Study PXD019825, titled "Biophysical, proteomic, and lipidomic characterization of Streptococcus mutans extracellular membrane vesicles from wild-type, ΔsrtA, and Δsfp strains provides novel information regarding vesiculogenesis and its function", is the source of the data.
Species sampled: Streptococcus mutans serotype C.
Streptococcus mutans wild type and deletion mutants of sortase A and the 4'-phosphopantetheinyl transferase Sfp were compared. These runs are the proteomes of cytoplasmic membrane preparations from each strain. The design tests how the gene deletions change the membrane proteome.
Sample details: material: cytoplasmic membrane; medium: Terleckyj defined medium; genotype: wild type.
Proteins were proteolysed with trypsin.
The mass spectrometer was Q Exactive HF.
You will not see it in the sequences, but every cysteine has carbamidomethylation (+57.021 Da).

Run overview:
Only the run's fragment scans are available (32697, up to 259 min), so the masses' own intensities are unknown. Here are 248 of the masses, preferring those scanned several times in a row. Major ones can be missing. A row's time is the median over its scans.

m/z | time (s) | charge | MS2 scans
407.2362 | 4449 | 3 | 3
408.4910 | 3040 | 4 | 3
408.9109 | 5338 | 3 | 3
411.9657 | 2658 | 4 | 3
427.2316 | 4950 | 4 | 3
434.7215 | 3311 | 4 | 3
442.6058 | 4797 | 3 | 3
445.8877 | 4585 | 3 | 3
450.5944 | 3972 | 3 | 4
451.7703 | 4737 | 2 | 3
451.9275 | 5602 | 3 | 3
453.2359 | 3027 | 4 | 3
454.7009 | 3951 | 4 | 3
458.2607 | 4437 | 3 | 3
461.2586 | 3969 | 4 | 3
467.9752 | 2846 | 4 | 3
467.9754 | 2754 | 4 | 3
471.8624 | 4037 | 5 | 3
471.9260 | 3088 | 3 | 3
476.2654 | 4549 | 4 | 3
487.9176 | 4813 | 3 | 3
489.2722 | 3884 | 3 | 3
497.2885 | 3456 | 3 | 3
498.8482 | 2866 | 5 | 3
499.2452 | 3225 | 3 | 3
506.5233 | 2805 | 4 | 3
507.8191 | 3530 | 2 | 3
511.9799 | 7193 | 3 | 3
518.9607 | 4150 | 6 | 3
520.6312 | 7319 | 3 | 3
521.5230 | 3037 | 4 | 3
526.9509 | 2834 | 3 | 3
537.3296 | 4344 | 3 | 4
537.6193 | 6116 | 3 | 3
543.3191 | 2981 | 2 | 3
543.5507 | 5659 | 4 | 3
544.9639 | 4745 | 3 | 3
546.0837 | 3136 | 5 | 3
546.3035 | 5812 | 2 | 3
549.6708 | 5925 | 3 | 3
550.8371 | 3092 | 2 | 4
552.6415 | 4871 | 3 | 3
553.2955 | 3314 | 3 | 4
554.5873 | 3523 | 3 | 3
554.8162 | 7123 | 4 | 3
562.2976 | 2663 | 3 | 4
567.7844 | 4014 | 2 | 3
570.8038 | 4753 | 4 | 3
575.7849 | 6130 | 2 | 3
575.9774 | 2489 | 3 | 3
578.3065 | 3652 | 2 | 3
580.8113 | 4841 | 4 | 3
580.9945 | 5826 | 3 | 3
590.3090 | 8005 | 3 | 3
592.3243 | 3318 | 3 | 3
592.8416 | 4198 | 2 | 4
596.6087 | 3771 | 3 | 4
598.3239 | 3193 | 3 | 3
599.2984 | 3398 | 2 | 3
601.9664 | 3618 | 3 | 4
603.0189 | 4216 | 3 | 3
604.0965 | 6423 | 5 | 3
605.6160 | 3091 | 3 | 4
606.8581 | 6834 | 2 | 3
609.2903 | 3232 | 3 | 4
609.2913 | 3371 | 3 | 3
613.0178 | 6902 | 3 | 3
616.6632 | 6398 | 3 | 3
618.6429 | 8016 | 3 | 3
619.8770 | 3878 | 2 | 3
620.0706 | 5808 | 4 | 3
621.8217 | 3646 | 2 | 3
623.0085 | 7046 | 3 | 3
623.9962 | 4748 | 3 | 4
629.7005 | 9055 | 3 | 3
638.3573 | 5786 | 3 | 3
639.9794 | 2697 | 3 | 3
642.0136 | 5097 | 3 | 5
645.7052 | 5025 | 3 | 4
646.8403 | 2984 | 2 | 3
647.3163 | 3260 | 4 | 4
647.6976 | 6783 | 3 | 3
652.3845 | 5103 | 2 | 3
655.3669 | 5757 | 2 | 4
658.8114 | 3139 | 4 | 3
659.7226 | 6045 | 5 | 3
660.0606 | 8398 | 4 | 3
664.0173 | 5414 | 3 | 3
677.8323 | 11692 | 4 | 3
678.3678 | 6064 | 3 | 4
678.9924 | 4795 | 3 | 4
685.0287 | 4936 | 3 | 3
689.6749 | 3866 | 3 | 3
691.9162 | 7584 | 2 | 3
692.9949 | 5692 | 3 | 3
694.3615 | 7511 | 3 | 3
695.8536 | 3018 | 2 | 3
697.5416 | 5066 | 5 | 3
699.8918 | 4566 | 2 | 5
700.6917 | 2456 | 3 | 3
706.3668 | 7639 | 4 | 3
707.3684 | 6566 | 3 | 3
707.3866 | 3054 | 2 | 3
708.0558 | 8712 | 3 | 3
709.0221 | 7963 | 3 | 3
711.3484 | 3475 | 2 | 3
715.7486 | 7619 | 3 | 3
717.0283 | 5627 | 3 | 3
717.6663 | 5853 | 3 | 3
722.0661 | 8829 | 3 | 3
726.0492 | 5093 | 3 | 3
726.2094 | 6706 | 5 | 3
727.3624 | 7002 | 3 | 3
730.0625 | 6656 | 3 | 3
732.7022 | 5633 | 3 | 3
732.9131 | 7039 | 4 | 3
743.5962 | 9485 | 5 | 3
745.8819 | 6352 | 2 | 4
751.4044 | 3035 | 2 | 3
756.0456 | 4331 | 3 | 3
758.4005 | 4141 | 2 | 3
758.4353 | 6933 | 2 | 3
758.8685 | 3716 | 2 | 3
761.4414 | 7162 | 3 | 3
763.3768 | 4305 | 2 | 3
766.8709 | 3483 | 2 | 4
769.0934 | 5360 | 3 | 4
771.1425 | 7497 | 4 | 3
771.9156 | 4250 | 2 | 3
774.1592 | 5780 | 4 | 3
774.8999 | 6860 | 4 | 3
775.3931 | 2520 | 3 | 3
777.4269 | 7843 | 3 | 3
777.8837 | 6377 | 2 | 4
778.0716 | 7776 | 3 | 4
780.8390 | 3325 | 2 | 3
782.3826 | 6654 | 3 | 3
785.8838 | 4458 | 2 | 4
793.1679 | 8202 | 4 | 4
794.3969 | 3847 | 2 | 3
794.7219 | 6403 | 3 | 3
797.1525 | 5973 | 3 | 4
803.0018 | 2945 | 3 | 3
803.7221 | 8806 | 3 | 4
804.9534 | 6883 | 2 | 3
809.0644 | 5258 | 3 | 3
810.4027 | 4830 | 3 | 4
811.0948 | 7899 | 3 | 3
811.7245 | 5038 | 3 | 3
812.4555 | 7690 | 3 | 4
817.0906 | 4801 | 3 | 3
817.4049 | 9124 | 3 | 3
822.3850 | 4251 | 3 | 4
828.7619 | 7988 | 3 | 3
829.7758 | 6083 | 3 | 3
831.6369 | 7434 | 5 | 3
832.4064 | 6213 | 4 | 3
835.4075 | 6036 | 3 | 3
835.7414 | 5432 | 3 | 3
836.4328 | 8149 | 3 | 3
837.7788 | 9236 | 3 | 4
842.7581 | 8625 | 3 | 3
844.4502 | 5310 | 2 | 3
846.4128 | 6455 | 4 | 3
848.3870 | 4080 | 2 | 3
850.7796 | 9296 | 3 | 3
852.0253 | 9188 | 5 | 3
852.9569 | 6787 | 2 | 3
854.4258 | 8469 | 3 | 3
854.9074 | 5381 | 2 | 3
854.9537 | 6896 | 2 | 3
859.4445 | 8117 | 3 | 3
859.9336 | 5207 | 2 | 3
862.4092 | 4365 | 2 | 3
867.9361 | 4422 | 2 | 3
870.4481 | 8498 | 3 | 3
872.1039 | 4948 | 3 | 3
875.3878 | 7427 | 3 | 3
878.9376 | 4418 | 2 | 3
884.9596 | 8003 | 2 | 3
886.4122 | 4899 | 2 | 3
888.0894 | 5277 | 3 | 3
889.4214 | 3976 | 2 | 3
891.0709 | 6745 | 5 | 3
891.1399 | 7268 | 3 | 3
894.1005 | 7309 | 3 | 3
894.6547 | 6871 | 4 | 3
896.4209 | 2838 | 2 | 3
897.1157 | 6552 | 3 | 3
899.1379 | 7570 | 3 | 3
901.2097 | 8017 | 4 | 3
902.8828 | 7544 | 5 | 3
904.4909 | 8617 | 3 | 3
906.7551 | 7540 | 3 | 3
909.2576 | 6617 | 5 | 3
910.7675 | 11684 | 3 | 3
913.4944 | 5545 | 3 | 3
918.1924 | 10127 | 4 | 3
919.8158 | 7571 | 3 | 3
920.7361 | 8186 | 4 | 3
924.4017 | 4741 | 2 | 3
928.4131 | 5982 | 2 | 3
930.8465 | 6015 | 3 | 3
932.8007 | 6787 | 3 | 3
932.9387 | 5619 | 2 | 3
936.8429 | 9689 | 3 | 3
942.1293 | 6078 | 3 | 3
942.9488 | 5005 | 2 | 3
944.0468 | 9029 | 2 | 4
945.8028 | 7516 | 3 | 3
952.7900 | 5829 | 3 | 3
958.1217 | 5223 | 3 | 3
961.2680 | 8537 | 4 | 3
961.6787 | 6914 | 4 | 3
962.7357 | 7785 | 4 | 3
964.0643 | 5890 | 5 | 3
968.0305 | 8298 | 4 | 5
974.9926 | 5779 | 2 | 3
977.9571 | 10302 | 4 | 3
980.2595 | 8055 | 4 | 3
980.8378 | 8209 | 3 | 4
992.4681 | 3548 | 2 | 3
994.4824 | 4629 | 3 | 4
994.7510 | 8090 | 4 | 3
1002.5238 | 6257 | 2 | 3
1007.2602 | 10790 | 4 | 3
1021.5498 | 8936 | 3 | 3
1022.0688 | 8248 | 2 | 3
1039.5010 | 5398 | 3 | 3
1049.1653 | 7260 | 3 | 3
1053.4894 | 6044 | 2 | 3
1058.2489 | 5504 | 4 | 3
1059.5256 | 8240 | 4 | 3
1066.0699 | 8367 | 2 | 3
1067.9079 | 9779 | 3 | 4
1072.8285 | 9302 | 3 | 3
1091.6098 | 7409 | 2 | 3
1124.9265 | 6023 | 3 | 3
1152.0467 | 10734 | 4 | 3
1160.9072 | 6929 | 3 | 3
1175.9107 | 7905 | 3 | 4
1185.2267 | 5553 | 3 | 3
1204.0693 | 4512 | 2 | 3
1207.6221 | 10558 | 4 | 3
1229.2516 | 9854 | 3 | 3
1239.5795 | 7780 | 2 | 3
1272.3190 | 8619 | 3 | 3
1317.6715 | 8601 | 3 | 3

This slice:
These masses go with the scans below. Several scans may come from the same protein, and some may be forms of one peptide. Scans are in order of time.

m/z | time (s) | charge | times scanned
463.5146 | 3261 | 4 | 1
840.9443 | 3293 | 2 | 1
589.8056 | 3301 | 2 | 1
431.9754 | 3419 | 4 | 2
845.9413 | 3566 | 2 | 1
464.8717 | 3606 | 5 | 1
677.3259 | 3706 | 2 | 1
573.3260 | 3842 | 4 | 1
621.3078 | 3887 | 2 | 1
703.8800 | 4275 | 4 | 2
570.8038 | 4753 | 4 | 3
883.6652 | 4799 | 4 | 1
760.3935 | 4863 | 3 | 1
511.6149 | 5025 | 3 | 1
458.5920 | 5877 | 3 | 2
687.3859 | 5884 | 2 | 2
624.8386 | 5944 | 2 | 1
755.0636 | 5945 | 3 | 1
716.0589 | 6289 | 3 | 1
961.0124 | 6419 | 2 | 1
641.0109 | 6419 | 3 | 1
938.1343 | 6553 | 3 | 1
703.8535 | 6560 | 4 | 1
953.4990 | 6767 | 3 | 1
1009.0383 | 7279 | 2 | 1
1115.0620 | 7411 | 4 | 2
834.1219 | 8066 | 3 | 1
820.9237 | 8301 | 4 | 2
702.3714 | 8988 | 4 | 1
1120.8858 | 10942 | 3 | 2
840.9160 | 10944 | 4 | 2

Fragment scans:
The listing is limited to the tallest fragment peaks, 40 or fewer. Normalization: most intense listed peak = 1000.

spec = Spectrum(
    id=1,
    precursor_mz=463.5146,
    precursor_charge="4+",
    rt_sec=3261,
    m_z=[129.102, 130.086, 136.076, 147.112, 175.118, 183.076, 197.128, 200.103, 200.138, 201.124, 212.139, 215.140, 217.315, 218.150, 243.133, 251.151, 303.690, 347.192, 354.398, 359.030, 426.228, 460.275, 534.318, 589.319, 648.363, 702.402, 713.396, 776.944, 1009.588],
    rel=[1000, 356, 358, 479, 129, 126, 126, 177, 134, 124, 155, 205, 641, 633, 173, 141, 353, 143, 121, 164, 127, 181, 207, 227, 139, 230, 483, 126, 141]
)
Best hit: AQLHTYKPPLLELEAK
Estimated probability: 99%
Labelled peaks: y1-H2O = 129.102, y1-NH3 = 130.086, immonium Y = 136.076, y1 = 147.112, b2-NH3 = 183.076, b2 = 200.103, y2-H2O = 200.138, y2-NH3 = 201.124, internal LE-CO = 215.140, y2 = 218.150, internal LE = 243.133, internal LH = 251.151, y3 = 347.192, y4 = 460.275, y5 = 589.319, y6 = 702.402, y9 = 1009.588

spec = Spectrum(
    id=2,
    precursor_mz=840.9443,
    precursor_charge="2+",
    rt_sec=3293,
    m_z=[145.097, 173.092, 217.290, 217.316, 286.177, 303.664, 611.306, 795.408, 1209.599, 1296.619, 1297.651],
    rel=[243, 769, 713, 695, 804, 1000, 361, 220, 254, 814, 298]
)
Best hit: TAIVSGSGNVAIYATEK
Estimated probability: 90%
Labelled peaks: a2 = 145.097, b2 = 173.092, b3 = 286.177, y5 = 611.306, y12 = 1209.599, y13 = 1296.619

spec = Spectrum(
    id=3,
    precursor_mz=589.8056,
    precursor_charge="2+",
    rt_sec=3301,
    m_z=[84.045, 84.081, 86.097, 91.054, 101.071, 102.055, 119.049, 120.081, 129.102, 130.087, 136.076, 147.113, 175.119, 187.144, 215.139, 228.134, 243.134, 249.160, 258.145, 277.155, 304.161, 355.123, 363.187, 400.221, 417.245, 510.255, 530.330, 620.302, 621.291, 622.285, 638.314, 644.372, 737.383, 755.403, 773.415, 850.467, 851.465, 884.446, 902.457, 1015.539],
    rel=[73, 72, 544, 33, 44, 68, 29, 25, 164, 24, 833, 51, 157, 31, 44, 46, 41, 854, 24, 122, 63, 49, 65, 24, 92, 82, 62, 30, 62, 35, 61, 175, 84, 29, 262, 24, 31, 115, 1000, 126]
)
Best hit: YIEENLLER
Estimated probability: 99%
Labelled peaks: immonium E-H2O = 84.045, immonium L/I = 86.097, immonium E = 102.055, immonium Y = 136.076, y1 = 175.119, internal IE-CO = 215.139, internal NL = 228.134, internal IE = 243.134, a2 = 249.160, b2 = 277.155, y2 = 304.161, y3-NH3 = 400.221, y3 = 417.245, y4 = 530.330, y5 = 644.372, y6-H2O = 755.403, y6 = 773.415, y7-H2O = 884.446, y7 = 902.457, y8 = 1015.539
Probably mixed in: VKLEQESTLVQFSEK (3+), giving y1 = 147.113, y3 = 363.187, y4 = 510.255, y5 = 638.314, y6 = 737.383, y7 = 850.467

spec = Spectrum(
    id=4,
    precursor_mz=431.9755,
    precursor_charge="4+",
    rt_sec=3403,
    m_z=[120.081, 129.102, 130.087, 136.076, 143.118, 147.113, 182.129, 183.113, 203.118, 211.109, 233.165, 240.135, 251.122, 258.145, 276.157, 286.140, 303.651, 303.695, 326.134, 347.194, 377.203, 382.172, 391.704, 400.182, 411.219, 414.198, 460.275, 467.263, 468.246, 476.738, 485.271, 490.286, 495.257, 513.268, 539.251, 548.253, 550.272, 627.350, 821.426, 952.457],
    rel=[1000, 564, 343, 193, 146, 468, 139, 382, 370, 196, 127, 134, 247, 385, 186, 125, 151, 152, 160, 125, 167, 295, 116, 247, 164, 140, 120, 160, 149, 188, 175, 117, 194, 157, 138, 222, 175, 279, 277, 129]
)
Best hit: QVDGIIFMGHHLTEK
Estimated probability: 99%
Labelled peaks: immonium F = 120.081, y1-H2O = 129.102, y1-NH3 = 130.087, y1 = 147.113, b2-NH3 = 211.109, y2-H2O = 258.145, y2 = 276.157, internal DGI = 286.140, b3-NH3 = 326.134, y3 = 377.203, b4-H2O = 382.172, b4 = 400.182, y7^2+ = 411.219, y8^2+ = 476.738, a5 = 485.271, y4 = 490.286, b5-H2O = 495.257, b5 = 513.268, y9^2+ = 550.272, y5 = 627.350, y7 = 821.426, y8 = 952.457

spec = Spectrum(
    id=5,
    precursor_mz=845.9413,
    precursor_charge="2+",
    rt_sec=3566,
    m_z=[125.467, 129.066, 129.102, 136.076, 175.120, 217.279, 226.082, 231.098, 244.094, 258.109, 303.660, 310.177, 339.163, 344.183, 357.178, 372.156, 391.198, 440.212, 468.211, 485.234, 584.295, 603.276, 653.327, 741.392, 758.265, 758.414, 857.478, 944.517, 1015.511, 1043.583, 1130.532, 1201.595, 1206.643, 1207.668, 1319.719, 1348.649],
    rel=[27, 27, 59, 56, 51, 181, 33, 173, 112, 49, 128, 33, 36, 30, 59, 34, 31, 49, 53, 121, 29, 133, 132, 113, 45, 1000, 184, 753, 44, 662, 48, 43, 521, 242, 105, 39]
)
Best hit: GAENLYVSVPQGTTVR
Estimated probability: 99%
Labelled peaks: b2 = 129.066, immonium Y = 136.076, y1 = 175.120, internal EN-H2O = 226.082, internal EN = 244.094, b3 = 258.109, internal ENL-H2O = 339.163, internal ENL = 357.178, b4 = 372.156, internal NLY = 391.198, b5-NH3 = 468.211, b5 = 485.234, y7-NH3 = 741.392, y7 = 758.414, y8 = 857.478, y9 = 944.517, y10 = 1043.583, y11 = 1206.643, y12 = 1319.719

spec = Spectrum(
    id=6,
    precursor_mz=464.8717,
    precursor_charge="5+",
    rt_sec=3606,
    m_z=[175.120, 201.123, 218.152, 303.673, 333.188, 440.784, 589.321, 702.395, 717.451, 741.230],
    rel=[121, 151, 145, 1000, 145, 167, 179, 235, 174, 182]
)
Compared with scan 1, this peptide measures about 469.29 Da heavier. The peaks in common include scan 1's y2, y5 and y6.
Best hit: IIDKAQLHTYKPPLLELEAK
Estimated probability: 60%
Labelled peaks: y2-NH3 = 201.123, y2 = 218.152, y5 = 589.321, y6 = 702.395

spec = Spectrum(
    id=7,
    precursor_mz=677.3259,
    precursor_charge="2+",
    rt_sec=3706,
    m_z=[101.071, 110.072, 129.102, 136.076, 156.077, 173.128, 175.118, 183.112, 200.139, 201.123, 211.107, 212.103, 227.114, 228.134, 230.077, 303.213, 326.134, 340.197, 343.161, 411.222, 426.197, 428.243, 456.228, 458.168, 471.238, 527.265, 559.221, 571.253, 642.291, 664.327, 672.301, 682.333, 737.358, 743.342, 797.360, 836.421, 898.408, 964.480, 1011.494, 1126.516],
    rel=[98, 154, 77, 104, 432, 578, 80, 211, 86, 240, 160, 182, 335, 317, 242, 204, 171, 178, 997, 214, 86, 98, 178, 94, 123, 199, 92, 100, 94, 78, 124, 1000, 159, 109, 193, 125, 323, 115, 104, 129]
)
Best hit: SENIFVMDDKR
Estimated probability: 60%
Labelled peaks: y1 = 175.118, y2 = 303.213, b4-H2O = 426.197

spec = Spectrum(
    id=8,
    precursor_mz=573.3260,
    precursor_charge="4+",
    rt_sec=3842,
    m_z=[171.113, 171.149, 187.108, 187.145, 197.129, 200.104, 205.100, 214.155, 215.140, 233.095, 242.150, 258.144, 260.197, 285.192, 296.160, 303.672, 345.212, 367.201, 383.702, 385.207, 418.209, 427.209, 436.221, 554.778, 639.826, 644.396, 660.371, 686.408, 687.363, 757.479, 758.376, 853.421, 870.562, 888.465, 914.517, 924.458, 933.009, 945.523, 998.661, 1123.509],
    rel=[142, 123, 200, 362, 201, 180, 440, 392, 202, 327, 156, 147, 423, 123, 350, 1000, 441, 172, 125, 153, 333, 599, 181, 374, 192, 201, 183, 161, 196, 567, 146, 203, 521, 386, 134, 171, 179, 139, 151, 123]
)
Best hit: AAGIINDNRETHKLIAEALLK
Estimated probability: 90%
Labelled peaks: y3^2+ = 187.145, b3 = 200.104, internal AGI = 242.150, y2 = 260.197, internal IAEA = 385.207, y6 = 644.396, y7 = 757.479, y8 = 870.562, y16^2+ = 933.009, y9 = 998.661

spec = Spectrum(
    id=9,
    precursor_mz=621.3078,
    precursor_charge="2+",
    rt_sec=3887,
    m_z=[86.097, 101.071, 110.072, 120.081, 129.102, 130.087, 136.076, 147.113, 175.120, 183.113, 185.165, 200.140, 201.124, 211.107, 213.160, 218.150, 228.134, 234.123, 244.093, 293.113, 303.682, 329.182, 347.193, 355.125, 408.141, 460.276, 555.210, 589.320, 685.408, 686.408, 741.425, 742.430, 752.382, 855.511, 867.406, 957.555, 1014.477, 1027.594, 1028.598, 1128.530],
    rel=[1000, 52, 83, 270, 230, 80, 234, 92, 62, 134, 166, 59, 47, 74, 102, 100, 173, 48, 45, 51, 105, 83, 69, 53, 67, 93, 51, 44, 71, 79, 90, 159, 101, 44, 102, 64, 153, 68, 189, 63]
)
Best hit: INFDYEIEAK
Estimated probability: 99%
Labelled peaks: immonium L/I = 86.097, immonium F = 120.081, y1-H2O = 129.102, y1-NH3 = 130.087, immonium Y = 136.076, y1 = 147.113, a2 = 200.140, y2-NH3 = 201.124, b2-NH3 = 211.107, y2 = 218.150, b2 = 228.134, internal YE = 293.113, y3-H2O = 329.182, y3 = 347.193, internal DYE = 408.141, y4 = 460.276, internal FDYE = 555.210, y5 = 589.320, y6 = 752.382, y7 = 867.406, y8 = 1014.477, y9 = 1128.530

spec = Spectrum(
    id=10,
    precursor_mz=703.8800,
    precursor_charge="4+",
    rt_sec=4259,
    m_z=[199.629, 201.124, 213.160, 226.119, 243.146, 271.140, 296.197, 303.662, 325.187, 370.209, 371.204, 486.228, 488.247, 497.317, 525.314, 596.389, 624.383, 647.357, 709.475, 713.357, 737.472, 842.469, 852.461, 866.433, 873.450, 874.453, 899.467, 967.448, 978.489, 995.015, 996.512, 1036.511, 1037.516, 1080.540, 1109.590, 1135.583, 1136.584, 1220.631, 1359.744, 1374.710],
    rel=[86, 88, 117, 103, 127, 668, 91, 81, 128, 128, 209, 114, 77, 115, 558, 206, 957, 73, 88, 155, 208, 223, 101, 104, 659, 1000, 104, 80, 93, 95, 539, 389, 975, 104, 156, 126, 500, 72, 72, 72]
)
Best hit: ARTPVVLSGTVDLEHQLPSVNIDHSK
Estimated probability: 90%
Labelled peaks: internal PVV = 296.197, y3 = 371.204, y4 = 486.228, a5 = 497.317, b5 = 525.314, a6 = 596.389, b6 = 624.383, a7 = 709.475, y6 = 713.357, b7 = 737.472, b16^2+ = 852.461, y15^2+ = 866.433, y8 = 899.467, y9-H2O = 978.489, y18^2+ = 995.015, y9 = 996.512, y10 = 1109.590, y21-H2O^2+ = 1135.583, y11-NH3 = 1220.631, y12 = 1374.710
Probably mixed in: GNVVYPEMLVER (2+), giving b3 = 271.140, b4 = 370.209, y5 = 647.357, y7 = 873.450, y8 = 1036.511

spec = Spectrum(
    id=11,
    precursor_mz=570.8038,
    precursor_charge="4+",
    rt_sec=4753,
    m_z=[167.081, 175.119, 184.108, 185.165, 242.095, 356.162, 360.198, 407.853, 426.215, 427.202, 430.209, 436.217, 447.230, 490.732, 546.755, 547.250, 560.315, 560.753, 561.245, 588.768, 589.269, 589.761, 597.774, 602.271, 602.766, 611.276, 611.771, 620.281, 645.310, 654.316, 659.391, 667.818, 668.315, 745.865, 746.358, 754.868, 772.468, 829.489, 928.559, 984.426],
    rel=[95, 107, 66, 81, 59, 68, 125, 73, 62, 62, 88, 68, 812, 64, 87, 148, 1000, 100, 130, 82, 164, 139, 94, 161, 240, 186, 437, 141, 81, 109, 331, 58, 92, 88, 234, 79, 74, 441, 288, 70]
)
Best hit: QMIAYHEAGHTIVGLVLSNAR
Estimated probability: 90%
Labelled peaks: y1 = 175.119, b2-H2O = 242.095, b3-NH3 = 356.162, y3 = 360.198, b4-H2O = 426.215, b4-NH3 = 427.202, y4-NH3 = 430.209, y4 = 447.230, y5 = 560.315, b10-H2O^2+ = 560.753, b10-NH3^2+ = 561.245, b11-H2O^2+ = 611.276, b11-NH3^2+ = 611.771, b11^2+ = 620.281, b12-H2O^2+ = 667.818, b12-NH3^2+ = 668.315, b14-H2O^2+ = 745.865, b14-NH3^2+ = 746.358, b14^2+ = 754.868, y7 = 772.468, y8 = 829.489, y9 = 928.559, b9-NH3 = 984.426

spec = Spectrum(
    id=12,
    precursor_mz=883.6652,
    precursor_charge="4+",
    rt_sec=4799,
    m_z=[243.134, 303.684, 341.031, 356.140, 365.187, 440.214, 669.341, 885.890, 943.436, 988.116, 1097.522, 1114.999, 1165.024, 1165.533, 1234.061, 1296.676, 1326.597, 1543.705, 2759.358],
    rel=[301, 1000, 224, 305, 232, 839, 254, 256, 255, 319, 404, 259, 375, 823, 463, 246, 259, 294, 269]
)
Best hit: ELTGGIYFGQHTLTENSACDINEYSASEIRR
Estimated probability: 60%
Labelled peaks: b2 = 243.134, b5-H2O = 440.214, y11^2+ = 669.341, y15^2+ = 885.890, y20^2+ = 1165.024, y20^2+ isotope = 1165.533

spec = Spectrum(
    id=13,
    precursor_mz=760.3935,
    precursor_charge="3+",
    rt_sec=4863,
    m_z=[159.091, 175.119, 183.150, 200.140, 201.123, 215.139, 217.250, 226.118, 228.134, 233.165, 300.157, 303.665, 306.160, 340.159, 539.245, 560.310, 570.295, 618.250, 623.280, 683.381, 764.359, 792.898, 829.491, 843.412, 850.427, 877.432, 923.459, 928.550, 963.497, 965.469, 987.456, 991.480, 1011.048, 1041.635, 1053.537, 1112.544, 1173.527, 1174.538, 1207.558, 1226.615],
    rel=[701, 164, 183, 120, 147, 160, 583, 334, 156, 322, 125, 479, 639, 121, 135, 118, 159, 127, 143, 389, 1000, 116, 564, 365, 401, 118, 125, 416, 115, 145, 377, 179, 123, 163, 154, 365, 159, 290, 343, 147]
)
Compared with scan 11, this peptide measures about 1.03 Da lighter. Shared peaks include that scan's y1, y5, y8 and y9.
Best hit: [Gln->pyro-Glu]-QM[Oxidation]IAYHEAGHTIVGLVLSNAR
Estimated probability: 90%
Labelled peaks: y1 = 175.119, y5 = 560.310, y8 = 829.491, y9 = 928.550, y19^2+ = 1011.048, y10 = 1041.635
Probably mixed in: REGNLICPILFDKVTTDMR (3+), giving y2 = 306.160, b5 = 570.295, y5 = 623.280, b6 = 683.381, b7 = 843.412, y8 = 965.469

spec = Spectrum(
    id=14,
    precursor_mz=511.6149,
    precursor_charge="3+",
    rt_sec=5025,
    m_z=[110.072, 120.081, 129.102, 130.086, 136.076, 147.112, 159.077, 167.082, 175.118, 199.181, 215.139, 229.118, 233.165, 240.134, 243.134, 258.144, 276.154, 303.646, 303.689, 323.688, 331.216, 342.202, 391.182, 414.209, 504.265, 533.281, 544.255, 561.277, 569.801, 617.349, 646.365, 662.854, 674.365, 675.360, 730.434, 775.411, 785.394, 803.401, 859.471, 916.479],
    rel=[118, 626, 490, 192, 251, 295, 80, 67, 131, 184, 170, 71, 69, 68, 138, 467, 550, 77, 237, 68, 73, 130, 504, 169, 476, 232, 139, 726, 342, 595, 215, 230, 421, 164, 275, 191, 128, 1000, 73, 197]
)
Best hit: QREFLEILIDEK
Estimated probability: 99%
Labelled peaks: immonium F = 120.081, y1-H2O = 129.102, y1-NH3 = 130.086, y1 = 147.112, internal LE-CO = 215.139, internal ID = 229.118, internal LE = 243.134, y2-H2O = 258.144, y2 = 276.154, internal LID = 342.202, y3 = 391.182, b3 = 414.209, y4 = 504.265, a4 = 533.281, b4-NH3 = 544.255, b4 = 561.277, y5 = 617.349, a5 = 646.365, b5 = 674.365, y6 = 730.434, a6 = 775.411, b6-H2O = 785.394, b6 = 803.401, y7 = 859.471, b7 = 916.479

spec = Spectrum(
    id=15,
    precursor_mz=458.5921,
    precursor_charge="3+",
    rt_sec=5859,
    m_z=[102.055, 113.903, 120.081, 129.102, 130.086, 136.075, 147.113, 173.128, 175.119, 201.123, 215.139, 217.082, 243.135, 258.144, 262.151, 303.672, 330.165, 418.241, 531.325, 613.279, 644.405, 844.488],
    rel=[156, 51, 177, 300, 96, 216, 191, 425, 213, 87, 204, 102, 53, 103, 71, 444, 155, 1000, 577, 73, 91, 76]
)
Best hit: TVSELAEILGVSR
Estimated probability: 99%
Labelled peaks: immonium E = 102.055, a2 = 173.128, y1 = 175.119, b2 = 201.123, internal EL-CO = 215.139, internal SE = 217.082, internal EL = 243.135, y2 = 262.151, internal SEL = 330.165, y4 = 418.241, y5 = 531.325, y6 = 644.405, y8 = 844.488

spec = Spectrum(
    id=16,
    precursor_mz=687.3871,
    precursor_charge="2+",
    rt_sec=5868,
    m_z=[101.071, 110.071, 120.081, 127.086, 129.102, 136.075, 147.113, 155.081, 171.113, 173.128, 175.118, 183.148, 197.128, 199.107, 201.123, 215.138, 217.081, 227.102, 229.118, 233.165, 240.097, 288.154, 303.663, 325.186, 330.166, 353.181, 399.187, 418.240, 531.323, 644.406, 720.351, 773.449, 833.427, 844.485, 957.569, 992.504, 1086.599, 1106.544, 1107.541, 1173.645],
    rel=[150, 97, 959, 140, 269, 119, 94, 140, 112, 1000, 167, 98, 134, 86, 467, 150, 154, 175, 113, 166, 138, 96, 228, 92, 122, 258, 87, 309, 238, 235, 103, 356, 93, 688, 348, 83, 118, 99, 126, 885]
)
The same neutral mass as scan 15, in a different charge state and at about the same time. Shared peaks include that scan's b2, y1, y4, y5, y6 and y8.
Best hit: TVSELAEILGVSR
Estimated probability: 99%
Labelled peaks: internal LG = 171.113, a2 = 173.128, y1 = 175.118, b2 = 201.123, internal SE = 217.081, b3 = 288.154, internal SEL = 330.166, b4-H2O = 399.187, y4 = 418.240, y5 = 531.323, y6 = 644.406, y7 = 773.449, y8 = 844.485, y9 = 957.569, y11 = 1173.645

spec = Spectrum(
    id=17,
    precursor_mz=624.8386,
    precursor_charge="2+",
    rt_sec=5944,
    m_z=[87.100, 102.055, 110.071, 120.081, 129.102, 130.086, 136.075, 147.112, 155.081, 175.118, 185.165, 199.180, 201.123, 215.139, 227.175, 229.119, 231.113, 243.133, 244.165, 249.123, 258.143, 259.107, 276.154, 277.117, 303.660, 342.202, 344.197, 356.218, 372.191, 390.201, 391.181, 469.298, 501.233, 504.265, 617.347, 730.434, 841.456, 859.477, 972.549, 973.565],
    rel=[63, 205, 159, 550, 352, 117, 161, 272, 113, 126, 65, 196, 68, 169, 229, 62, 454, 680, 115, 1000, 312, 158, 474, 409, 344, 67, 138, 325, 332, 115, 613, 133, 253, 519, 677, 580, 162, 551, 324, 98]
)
Compared with scan 14, this peptide measures about 284.16 Da lighter. Shared peaks include that scan's y1, y2, y3, y4, y5, y6 and y7. Shifted by that mass: scan 14's b4 to 277.117 (b2 here), b5 to 390.201 (b3 here).
Best hit: EFLEILIDEK
Estimated probability: 99%
Labelled peaks: a1 = 102.055, immonium F = 120.081, y1-H2O = 129.102, y1-NH3 = 130.086, y1 = 147.112, internal IL-CO = 199.180, internal ID-CO = 201.123, internal LE-CO = 215.139, internal IL = 227.175, internal ID = 229.119, internal LE = 243.133, a2 = 249.123, y2-H2O = 258.143, b2-H2O = 259.107, y2 = 276.154, b2 = 277.117, internal LID = 342.202, internal LEI = 356.218, b3-H2O = 372.191, b3 = 390.201, y3 = 391.181, internal LEIL = 469.298, b4-H2O = 501.233, y4 = 504.265, y5 = 617.347, y6 = 730.434, y7-H2O = 841.456, y7 = 859.477, y8 = 972.549

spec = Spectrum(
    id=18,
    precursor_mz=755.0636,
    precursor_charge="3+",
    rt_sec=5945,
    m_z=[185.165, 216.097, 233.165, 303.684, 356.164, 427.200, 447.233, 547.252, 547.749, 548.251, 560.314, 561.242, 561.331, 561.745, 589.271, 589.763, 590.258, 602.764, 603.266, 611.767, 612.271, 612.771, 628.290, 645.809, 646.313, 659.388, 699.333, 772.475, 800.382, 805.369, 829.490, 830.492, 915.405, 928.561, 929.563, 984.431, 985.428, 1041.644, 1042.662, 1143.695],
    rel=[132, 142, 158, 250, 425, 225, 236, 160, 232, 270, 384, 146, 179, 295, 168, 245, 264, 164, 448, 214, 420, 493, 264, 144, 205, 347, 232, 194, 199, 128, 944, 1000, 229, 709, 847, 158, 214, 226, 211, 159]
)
Relative to scan 13, this peptide measures about 15.99 Da lighter. Shared peaks include that scan's y5, y8, y9 and y10.
Best hit: [Gln->pyro-Glu]-QMIAYHEAGHTIVGLVLSNAR
Estimated probability: 99%
Labelled peaks: b3 = 356.164, b4 = 427.200, y4 = 447.233, y5 = 560.314, b10^2+ = 561.242, b5 = 590.258, b11-H2O^2+ = 602.764, b11-NH3^2+ = 603.266, b11^2+ = 611.767, y6 = 659.388, y7 = 772.475, y8 = 829.490, y8 isotope = 830.492, y9 = 928.561, b9 = 984.431, y10 = 1041.644

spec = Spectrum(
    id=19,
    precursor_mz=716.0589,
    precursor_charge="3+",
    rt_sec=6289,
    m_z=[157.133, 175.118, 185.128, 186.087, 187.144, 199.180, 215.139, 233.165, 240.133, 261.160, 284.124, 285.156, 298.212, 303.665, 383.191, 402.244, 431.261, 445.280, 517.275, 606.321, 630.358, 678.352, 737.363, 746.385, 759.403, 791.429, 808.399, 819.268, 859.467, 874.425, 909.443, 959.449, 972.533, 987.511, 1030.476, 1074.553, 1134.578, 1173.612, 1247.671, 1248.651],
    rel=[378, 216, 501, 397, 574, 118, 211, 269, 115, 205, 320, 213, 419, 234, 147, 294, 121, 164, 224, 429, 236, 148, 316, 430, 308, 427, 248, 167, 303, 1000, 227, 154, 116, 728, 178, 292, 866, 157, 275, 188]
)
Best hit: KYADSLLPADVLIWEQGVK at M+1
Estimated probability: 90%
Labelled peaks: y4 = 431.261, b6 = 678.352, y6 = 746.385, b7 = 791.429, y7 = 859.467, b10 = 1074.553, b11 = 1173.612

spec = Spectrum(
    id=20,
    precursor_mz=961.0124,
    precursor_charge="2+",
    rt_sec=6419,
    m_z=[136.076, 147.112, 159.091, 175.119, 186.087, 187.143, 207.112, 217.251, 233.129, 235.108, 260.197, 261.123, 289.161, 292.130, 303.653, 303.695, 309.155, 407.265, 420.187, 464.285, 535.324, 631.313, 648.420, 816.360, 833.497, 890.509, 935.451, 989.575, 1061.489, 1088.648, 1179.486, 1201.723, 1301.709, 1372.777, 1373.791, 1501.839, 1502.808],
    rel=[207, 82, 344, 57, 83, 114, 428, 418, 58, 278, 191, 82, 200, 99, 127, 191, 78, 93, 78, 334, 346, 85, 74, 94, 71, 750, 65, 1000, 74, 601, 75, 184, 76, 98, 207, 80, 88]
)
Best hit: SFGQEGNLVVGANIAGFLK
Estimated probability: 99%
Labelled peaks: y1 = 147.112, internal GQ = 186.087, a2 = 207.112, b2 = 235.108, y2 = 260.197, b3 = 292.130, y3 = 407.265, b4 = 420.187, y4 = 464.285, y5 = 535.324, b8-NH3 = 816.360, y8 = 833.497, y9 = 890.509, y10 = 989.575, y11 = 1088.648, y12 = 1201.723, y14 = 1372.777, y15 = 1501.839

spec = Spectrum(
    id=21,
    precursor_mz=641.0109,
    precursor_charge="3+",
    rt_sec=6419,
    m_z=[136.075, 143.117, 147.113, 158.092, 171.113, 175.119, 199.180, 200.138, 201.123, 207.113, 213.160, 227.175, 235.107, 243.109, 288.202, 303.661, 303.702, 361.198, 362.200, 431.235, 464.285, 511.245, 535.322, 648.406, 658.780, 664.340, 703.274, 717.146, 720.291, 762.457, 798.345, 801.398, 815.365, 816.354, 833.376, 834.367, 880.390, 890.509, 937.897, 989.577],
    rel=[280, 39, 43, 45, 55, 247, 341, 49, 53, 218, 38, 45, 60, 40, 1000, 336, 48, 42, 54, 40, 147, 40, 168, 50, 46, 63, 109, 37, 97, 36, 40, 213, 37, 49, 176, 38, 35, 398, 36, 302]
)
Same neutral mass as scan 20, in a different charge state and at about the same time. Shared peaks include that scan's b2, y1, y4, y5, y9 and y10.
Best hit: SFGQEGNLVVGANIAGFLK
Estimated probability: 99%
Labelled peaks: y1 = 147.113, a2 = 207.113, b2 = 235.107, internal GAN = 243.109, y4 = 464.285, y5 = 535.322, y6 = 648.406, b7 = 720.291, b8-H2O = 815.365, b8-NH3 = 816.354, b8 = 833.376, y9 = 890.509, y10 = 989.577

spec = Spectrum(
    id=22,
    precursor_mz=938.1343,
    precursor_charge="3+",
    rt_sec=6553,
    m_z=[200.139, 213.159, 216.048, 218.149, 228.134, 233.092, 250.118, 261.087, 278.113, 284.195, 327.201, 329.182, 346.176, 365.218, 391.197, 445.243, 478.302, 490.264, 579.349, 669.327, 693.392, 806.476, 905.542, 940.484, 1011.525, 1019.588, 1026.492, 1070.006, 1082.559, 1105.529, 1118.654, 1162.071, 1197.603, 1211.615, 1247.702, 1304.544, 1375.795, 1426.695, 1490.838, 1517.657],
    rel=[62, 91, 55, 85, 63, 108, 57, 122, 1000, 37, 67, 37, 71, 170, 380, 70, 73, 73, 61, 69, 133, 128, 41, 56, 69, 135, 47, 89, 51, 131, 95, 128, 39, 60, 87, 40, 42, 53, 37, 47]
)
Best hit: YNIVLASSDEDDDKEVNVINTLFAK
Estimated probability: 99%
Labelled peaks: y2-H2O = 200.139, internal IV = 213.159, y2 = 218.149, internal NI = 228.134, a2 = 250.118, b2-NH3 = 261.087, b2 = 278.113, internal VLA = 284.195, internal NIV = 327.201, internal INT = 329.182, y3 = 365.218, b3 = 391.197, y4 = 478.302, b4 = 490.264, y5 = 579.349, y6 = 693.392, y7 = 806.476, y8 = 905.542, y9 = 1019.588, y18^2+ = 1026.492, y19^2+ = 1070.006, y20^2+ = 1105.529, y10 = 1118.654, y21^2+ = 1162.071, y11 = 1247.702, y12 = 1375.795

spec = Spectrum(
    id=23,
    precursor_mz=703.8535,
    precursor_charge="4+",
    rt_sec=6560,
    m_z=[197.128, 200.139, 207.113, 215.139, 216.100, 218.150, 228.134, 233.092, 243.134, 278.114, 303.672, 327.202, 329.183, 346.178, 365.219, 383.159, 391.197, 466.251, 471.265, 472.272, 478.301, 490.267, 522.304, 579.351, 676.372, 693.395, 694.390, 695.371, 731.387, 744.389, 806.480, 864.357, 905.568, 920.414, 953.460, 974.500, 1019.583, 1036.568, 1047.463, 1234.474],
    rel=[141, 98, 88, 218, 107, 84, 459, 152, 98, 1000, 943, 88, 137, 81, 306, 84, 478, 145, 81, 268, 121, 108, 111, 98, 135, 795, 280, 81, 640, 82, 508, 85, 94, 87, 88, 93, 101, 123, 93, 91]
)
Same neutral mass as scan 22, at another charge and at about the same time. The peaks in common include scan 22's b4, y2, y3, y4, y5, y6, y7 and y9.
Best hit: YNIVLASSDEDDDKEVNVINTLFAK
Estimated probability: 90%
Labelled peaks: internal TL-H2O = 197.128, y2-H2O = 200.139, internal TL = 215.139, internal NT = 216.100, y2 = 218.150, internal NI = 228.134, b2 = 278.114, internal NIV = 327.202, internal INT = 329.183, y3 = 365.219, b3 = 391.197, y4 = 478.301, b4 = 490.267, y5 = 579.351, y6-NH3 = 676.372, y6 = 693.395, b7-NH3 = 744.389, y7 = 806.480, y9 = 1019.583

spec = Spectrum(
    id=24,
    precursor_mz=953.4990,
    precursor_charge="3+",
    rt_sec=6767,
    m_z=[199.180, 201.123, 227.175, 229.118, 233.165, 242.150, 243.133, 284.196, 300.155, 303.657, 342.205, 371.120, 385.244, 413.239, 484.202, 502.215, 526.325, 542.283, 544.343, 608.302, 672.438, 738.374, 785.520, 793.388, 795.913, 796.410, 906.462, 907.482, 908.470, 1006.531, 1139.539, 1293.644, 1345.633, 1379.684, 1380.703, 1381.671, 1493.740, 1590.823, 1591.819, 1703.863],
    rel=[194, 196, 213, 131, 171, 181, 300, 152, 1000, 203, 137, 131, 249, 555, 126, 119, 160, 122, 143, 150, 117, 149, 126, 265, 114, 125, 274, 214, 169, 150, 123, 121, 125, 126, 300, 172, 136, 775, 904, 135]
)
Best hit: IADLLEGSDIQLPDDYWELKGQIVK
Estimated probability: 90%
Labelled peaks: b3 = 300.155, internal DLL = 342.205, a4 = 385.244, b4 = 413.239, b5 = 526.325, y5 = 544.343, y6 = 672.438, y12-H2O^2+ = 738.374, y7 = 785.520, y13^2+ = 795.913, y13^2+ isotope = 796.410, y15-H2O^2+ = 907.482, y12 = 1493.740, y13 = 1590.823, y13 isotope = 1591.819

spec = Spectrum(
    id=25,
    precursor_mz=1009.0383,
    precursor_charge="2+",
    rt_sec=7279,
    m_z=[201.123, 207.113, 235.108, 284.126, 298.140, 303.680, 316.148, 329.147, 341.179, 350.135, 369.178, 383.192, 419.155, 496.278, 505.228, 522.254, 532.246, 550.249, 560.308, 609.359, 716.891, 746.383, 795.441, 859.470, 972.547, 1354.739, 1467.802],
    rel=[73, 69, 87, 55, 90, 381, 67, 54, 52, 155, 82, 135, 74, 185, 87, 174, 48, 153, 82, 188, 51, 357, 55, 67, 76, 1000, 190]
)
Best hit: YADSLLPADVLIWEQGVK
Estimated probability: 90%
Labelled peaks: internal SL = 201.123, a2 = 207.113, b2 = 235.108, internal PAD = 284.126, b3 = 350.135, internal PADV = 383.192, b4-H2O = 419.155, internal PADVL = 496.278, a5 = 522.254, b5-H2O = 532.246, b5 = 550.249, y5 = 560.308, internal PADVLI = 609.359, y6 = 746.383, y7 = 859.470, y8 = 972.547, y12 = 1354.739

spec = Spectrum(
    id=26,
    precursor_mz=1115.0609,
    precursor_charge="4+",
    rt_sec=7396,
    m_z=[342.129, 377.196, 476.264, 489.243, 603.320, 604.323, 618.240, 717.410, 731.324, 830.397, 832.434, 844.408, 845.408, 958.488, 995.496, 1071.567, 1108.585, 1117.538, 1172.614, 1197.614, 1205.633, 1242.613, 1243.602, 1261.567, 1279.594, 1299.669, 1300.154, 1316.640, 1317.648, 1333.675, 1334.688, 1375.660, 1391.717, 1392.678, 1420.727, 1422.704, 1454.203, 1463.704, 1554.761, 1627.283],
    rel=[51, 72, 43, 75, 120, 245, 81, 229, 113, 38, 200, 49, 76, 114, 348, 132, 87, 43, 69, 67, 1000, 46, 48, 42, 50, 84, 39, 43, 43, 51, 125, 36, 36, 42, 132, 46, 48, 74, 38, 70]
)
Best hit: KVPEDFEIITSNDSTIALYTRPNMTSISQPIYDLGAVAMR
Estimated probability: 90%
Labelled peaks: internal PED = 342.129, y3 = 377.196, y4 = 476.264, y9-H2O^2+ = 489.243, y11^2+ = 603.320, y6 = 604.323, internal PEDFE = 618.240, y7 = 717.410, internal PEDFEI = 731.324, b15-NH3^2+ = 830.397, y8 = 832.434, b7 = 845.408, b8 = 958.488, y9 = 995.496, b9 = 1071.567, y10 = 1108.585, b10 = 1172.614, b21^2+ = 1197.614, y11 = 1205.633, y22^2+ = 1242.613, y24^2+ = 1334.688, y13 = 1420.727, b26-NH3^2+ = 1454.203

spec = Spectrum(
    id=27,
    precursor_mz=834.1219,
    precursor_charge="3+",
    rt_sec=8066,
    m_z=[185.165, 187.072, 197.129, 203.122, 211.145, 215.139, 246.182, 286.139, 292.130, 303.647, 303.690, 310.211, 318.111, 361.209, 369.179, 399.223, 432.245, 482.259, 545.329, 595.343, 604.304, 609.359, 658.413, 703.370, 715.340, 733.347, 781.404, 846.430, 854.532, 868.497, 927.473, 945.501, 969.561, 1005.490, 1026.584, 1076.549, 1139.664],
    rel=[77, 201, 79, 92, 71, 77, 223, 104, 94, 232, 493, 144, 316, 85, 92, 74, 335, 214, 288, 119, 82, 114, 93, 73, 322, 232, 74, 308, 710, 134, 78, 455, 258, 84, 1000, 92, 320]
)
Best hit: ELYQQALVMGEVLGDPVIIADVK
Estimated probability: 90%
Labelled peaks: internal GE = 187.072, internal PV = 197.129, a2 = 215.139, y2 = 246.182, internal GEV = 286.139, internal YQ = 292.130, internal PVI = 310.211, internal MGE = 318.111, y3 = 361.209, internal GDPV = 369.179, internal GEVL = 399.223, y4 = 432.245, y5 = 545.329, internal PVIIAD = 609.359, y6 = 658.413, b6-H2O = 715.340, b6 = 733.347, b7 = 846.430, y8 = 854.532, b8 = 945.501, y9 = 969.561, y10 = 1026.584, b9 = 1076.549, y11 = 1139.664

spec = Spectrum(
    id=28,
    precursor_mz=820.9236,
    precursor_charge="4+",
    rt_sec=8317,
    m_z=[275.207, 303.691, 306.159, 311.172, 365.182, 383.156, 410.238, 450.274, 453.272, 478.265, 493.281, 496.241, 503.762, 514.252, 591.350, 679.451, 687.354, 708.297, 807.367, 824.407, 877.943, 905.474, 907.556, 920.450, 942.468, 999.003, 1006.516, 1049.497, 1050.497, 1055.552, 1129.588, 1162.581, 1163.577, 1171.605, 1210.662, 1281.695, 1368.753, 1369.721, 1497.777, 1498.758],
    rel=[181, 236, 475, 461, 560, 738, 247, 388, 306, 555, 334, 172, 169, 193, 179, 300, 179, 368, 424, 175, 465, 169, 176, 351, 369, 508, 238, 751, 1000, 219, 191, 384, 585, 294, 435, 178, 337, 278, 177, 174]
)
Best hit: EVGDLPVNVTFIIEGAEESASTDLDKYLKK
Estimated probability: 90%
Labelled peaks: y2 = 275.207, internal PVN = 311.172, b4-H2O = 383.156, internal PVNV = 410.238, b5-H2O = 496.241, b5 = 514.252, y5 = 679.451, b8 = 824.407, y16^2+ = 877.943, b9-H2O = 905.474, y7 = 907.556, y17^2+ = 942.468, y18^2+ = 999.003, b10-H2O = 1006.516, y19^2+ = 1055.552, b11 = 1171.605, y10 = 1210.662, y11 = 1281.695, y12 = 1368.753, y13 = 1497.777

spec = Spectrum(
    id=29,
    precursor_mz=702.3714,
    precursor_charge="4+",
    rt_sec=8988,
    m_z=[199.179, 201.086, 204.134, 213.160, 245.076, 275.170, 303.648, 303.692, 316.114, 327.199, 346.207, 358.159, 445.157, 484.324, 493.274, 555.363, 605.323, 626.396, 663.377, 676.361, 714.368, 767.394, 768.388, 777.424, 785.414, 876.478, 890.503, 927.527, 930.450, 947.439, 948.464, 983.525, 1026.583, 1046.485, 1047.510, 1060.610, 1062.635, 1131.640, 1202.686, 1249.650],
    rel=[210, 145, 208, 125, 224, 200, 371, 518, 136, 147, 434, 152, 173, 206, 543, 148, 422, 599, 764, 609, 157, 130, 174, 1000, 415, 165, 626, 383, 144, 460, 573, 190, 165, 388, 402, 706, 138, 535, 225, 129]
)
Best hit: VINSGATAAYVAEDELAAGLLNGLFAAGK
Estimated probability: 99%
Labelled peaks: internal AE = 201.086, y2 = 204.134, b2 = 213.160, internal ED = 245.076, y3 = 275.170, internal AED = 316.114, b3 = 327.199, y4 = 346.207, internal DEL = 358.159, internal AEDE = 445.157, y5 = 493.274, y7 = 663.377, b8 = 714.368, b9-H2O = 767.394, b9-NH3 = 768.388, y8 = 777.424, b9 = 785.414, y9 = 890.503, b10-H2O = 930.450, b10 = 948.464, y11 = 1060.610, y12 = 1131.640, y13 = 1202.686

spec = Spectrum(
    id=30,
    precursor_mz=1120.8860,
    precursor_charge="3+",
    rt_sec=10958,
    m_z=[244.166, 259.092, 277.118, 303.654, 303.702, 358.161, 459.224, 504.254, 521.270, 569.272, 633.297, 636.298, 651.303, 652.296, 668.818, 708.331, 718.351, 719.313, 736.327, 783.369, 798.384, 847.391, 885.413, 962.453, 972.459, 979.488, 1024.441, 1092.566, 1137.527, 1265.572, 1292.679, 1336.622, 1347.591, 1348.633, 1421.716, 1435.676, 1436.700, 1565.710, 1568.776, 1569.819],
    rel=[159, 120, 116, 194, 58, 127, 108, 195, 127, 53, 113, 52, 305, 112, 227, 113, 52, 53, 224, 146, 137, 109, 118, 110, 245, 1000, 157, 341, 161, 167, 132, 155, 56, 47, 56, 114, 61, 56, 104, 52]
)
Best hit: AQNAHEPEFLQAVEEVFESLIPVFDNYPK
Estimated probability: 99%
Labelled peaks: y2 = 244.166, internal EE = 259.092, internal EF = 277.118, internal VEE = 358.161, internal PVFD = 459.224, y4-NH3 = 504.254, y4 = 521.270, b10^2+ = 569.272, b11^2+ = 633.297, y5 = 636.298, b12^2+ = 668.818, b13^2+ = 718.351, internal PVFDNY = 736.327, y6 = 783.369, b15^2+ = 847.391, y8-NH3 = 962.453, y8 = 979.488, b9 = 1024.441, y9 = 1092.566, b10 = 1137.527, b11 = 1265.572, y11 = 1292.679, b12 = 1336.622, y12 = 1421.716, b13 = 1435.676, y13 = 1568.776

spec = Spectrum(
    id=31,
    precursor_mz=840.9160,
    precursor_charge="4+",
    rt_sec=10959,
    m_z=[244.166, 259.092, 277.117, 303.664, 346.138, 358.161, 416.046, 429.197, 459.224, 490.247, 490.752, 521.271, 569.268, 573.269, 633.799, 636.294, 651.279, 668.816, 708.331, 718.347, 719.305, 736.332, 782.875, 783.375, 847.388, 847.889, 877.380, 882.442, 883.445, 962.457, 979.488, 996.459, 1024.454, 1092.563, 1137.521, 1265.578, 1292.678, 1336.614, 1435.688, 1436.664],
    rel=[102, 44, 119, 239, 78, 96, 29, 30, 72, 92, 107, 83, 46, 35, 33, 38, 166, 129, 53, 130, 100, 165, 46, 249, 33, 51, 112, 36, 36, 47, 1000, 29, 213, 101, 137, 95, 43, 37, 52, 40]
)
The same neutral mass as scan 30, at another charge and at about the same time. Shared peaks include scan 30's b15^2+, y2, y4, y5, y6, y8, y9 and y11.
Best hit: AQNAHEPEFLQAVEEVFESLIPVFDNYPK
Estimated probability: 99%
Labelled peaks: y2 = 244.166, internal EE = 259.092, internal EF = 277.117, internal VEE = 358.161, internal AVEE = 429.197, internal PVFD = 459.224, y8^2+ = 490.247, y8^2+ isotope = 490.752, y4 = 521.271, b10^2+ = 569.268, internal PVFDN = 573.269, y5 = 636.294, b6 = 651.279, b12^2+ = 668.816, b13^2+ = 718.347, internal PVFDNY = 736.332, b14^2+ = 782.875, y6 = 783.375, b15^2+ = 847.388, b15^2+ isotope = 847.889, b8 = 877.380, y7 = 882.442, y7 isotope = 883.445, y8-NH3 = 962.457, y8 = 979.488, b9 = 1024.454, y9 = 1092.563, b10 = 1137.521, b11 = 1265.578, y11 = 1292.678, b12 = 1336.614, b13 = 1435.688

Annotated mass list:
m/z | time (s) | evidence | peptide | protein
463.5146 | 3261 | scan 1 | AQLHTYKPPLLELEAK | XRE family transcriptional regulator (A0AAX1K0T2)
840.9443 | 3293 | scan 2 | TAIVSGSGNVAIYATEK | gdhA
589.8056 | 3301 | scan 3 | YIEENLLER | gdhA
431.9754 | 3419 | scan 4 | QVDGIIFMGHHLTEK | ccpA
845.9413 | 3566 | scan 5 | GAENLYVSVPQGTTVR | obg
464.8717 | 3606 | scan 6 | IIDKAQLHTYKPPLLELEAK (uncertain) | XRE family transcriptional regulator (A0AAX1K0T2), if the peptide is right
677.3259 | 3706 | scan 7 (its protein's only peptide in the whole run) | SENIFVMDDKR (uncertain) | metAA, if the peptide is right (rests on one peptide)
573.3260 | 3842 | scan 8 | AAGIINDNRETHKLIAEALLK | ftsH
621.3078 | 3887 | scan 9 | INFDYEIEAK | leuB
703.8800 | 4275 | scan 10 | ARTPVVLSGTVDLEHQLPSVNIDHSK | ccpA
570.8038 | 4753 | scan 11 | QMIAYHEAGHTIVGLVLSNAR | ftsH
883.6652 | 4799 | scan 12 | ELTGGIYFGQHTLTENSACDINEYSASEIRR (uncertain) | leuB, if the peptide is right
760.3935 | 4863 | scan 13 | [Gln->pyro-Glu]-QM[Oxidation]IAYHEAGHTIVGLVLSNAR | ftsH
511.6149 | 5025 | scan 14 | QREFLEILIDEK | DUF536 domain-containing protein (A0AAX1K1N8)
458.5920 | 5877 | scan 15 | TVSELAEILGVSR | DUF536 domain-containing protein (A0AAX1K1N8)
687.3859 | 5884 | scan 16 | TVSELAEILGVSR | DUF536 domain-containing protein (A0AAX1K1N8)
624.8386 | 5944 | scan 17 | EFLEILIDEK | DUF536 domain-containing protein (A0AAX1K1N8)
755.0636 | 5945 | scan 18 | [Gln->pyro-Glu]-QMIAYHEAGHTIVGLVLSNAR | ftsH
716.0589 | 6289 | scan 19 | KYADSLLPADVLIWEQGVK at M+1 | M20/M25/M40 family metallo-hydrolase (A0AAX1K211)
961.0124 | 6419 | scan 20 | SFGQEGNLVVGANIAGFLK | gdhA
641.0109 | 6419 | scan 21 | SFGQEGNLVVGANIAGFLK | gdhA
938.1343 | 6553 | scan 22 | YNIVLASSDEDDDKEVNVINTLFAK | ccpA
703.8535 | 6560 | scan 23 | YNIVLASSDEDDDKEVNVINTLFAK | ccpA
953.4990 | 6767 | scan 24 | IADLLEGSDIQLPDDYWELKGQIVK | XRE family transcriptional regulator (A0AAX1K0T2)
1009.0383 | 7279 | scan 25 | YADSLLPADVLIWEQGVK | M20/M25/M40 family metallo-hydrolase (A0AAX1K211)
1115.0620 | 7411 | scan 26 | KVPEDFEIITSNDSTIALYTRPNMTSISQPIYDLGAVAMR | ccpA
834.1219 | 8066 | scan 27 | ELYQQALVMGEVLGDPVIIADVK | XRE family transcriptional regulator (A0AAX1K0T2)
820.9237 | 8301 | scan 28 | EVGDLPVNVTFIIEGAEESASTDLDKYLKK | M20/M25/M40 family metallo-hydrolase (A0AAX1K211)
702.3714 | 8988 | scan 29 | VINSGATAAYVAEDELAAGLLNGLFAAGK | ccpA
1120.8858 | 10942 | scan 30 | AQNAHEPEFLQAVEEVFESLIPVFDNYPK | gdhA
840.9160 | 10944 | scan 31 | AQNAHEPEFLQAVEEVFESLIPVFDNYPK | gdhA

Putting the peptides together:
- Scans 1, 24 and 27: 3 peptides of XRE family transcriptional regulator (IGS65_005960, A0AAX1K0T2). These scans cover residues 63-87, 240-255 and 269-291 of its 300 residues. Scan 6 may belong here too.
- Scans 2, 3, 20, 21, 30 and 31: 4 peptides of Glutamate dehydrogenase (gdhA, A0AAX1K488). These scans cover residues 17-54, 235-251 and 420-438 of its 449 residues.
- Scans 4, 10, 22, 23, 26 and 29: 5 peptides of Catabolite control protein A (ccpA, O07329). These scans cover residues 95-134, 142-167 and 236-304 of its 333 residues.
- Scans 8, 11, 13 and 18: 2 peptides of ATP-dependent zinc metalloprotease FtsH (ftsH, Q8DWM7). These scans cover residues 443-463 and 590-610 of its 656 residues.
- Scans 14, 15, 16 and 17: 3 peptides of DUF536 domain-containing protein (IGS65_005905, A0AAX1K1N8). These scans cover residues 6-18 and 71-82 of its 171 residues.
- Scans 19, 25 and 28: 3 peptides of M20/M25/M40 family metallo-hydrolase (IGS65_008925, A0AAX1K211). These scans cover residues 141-188 of its 457 residues.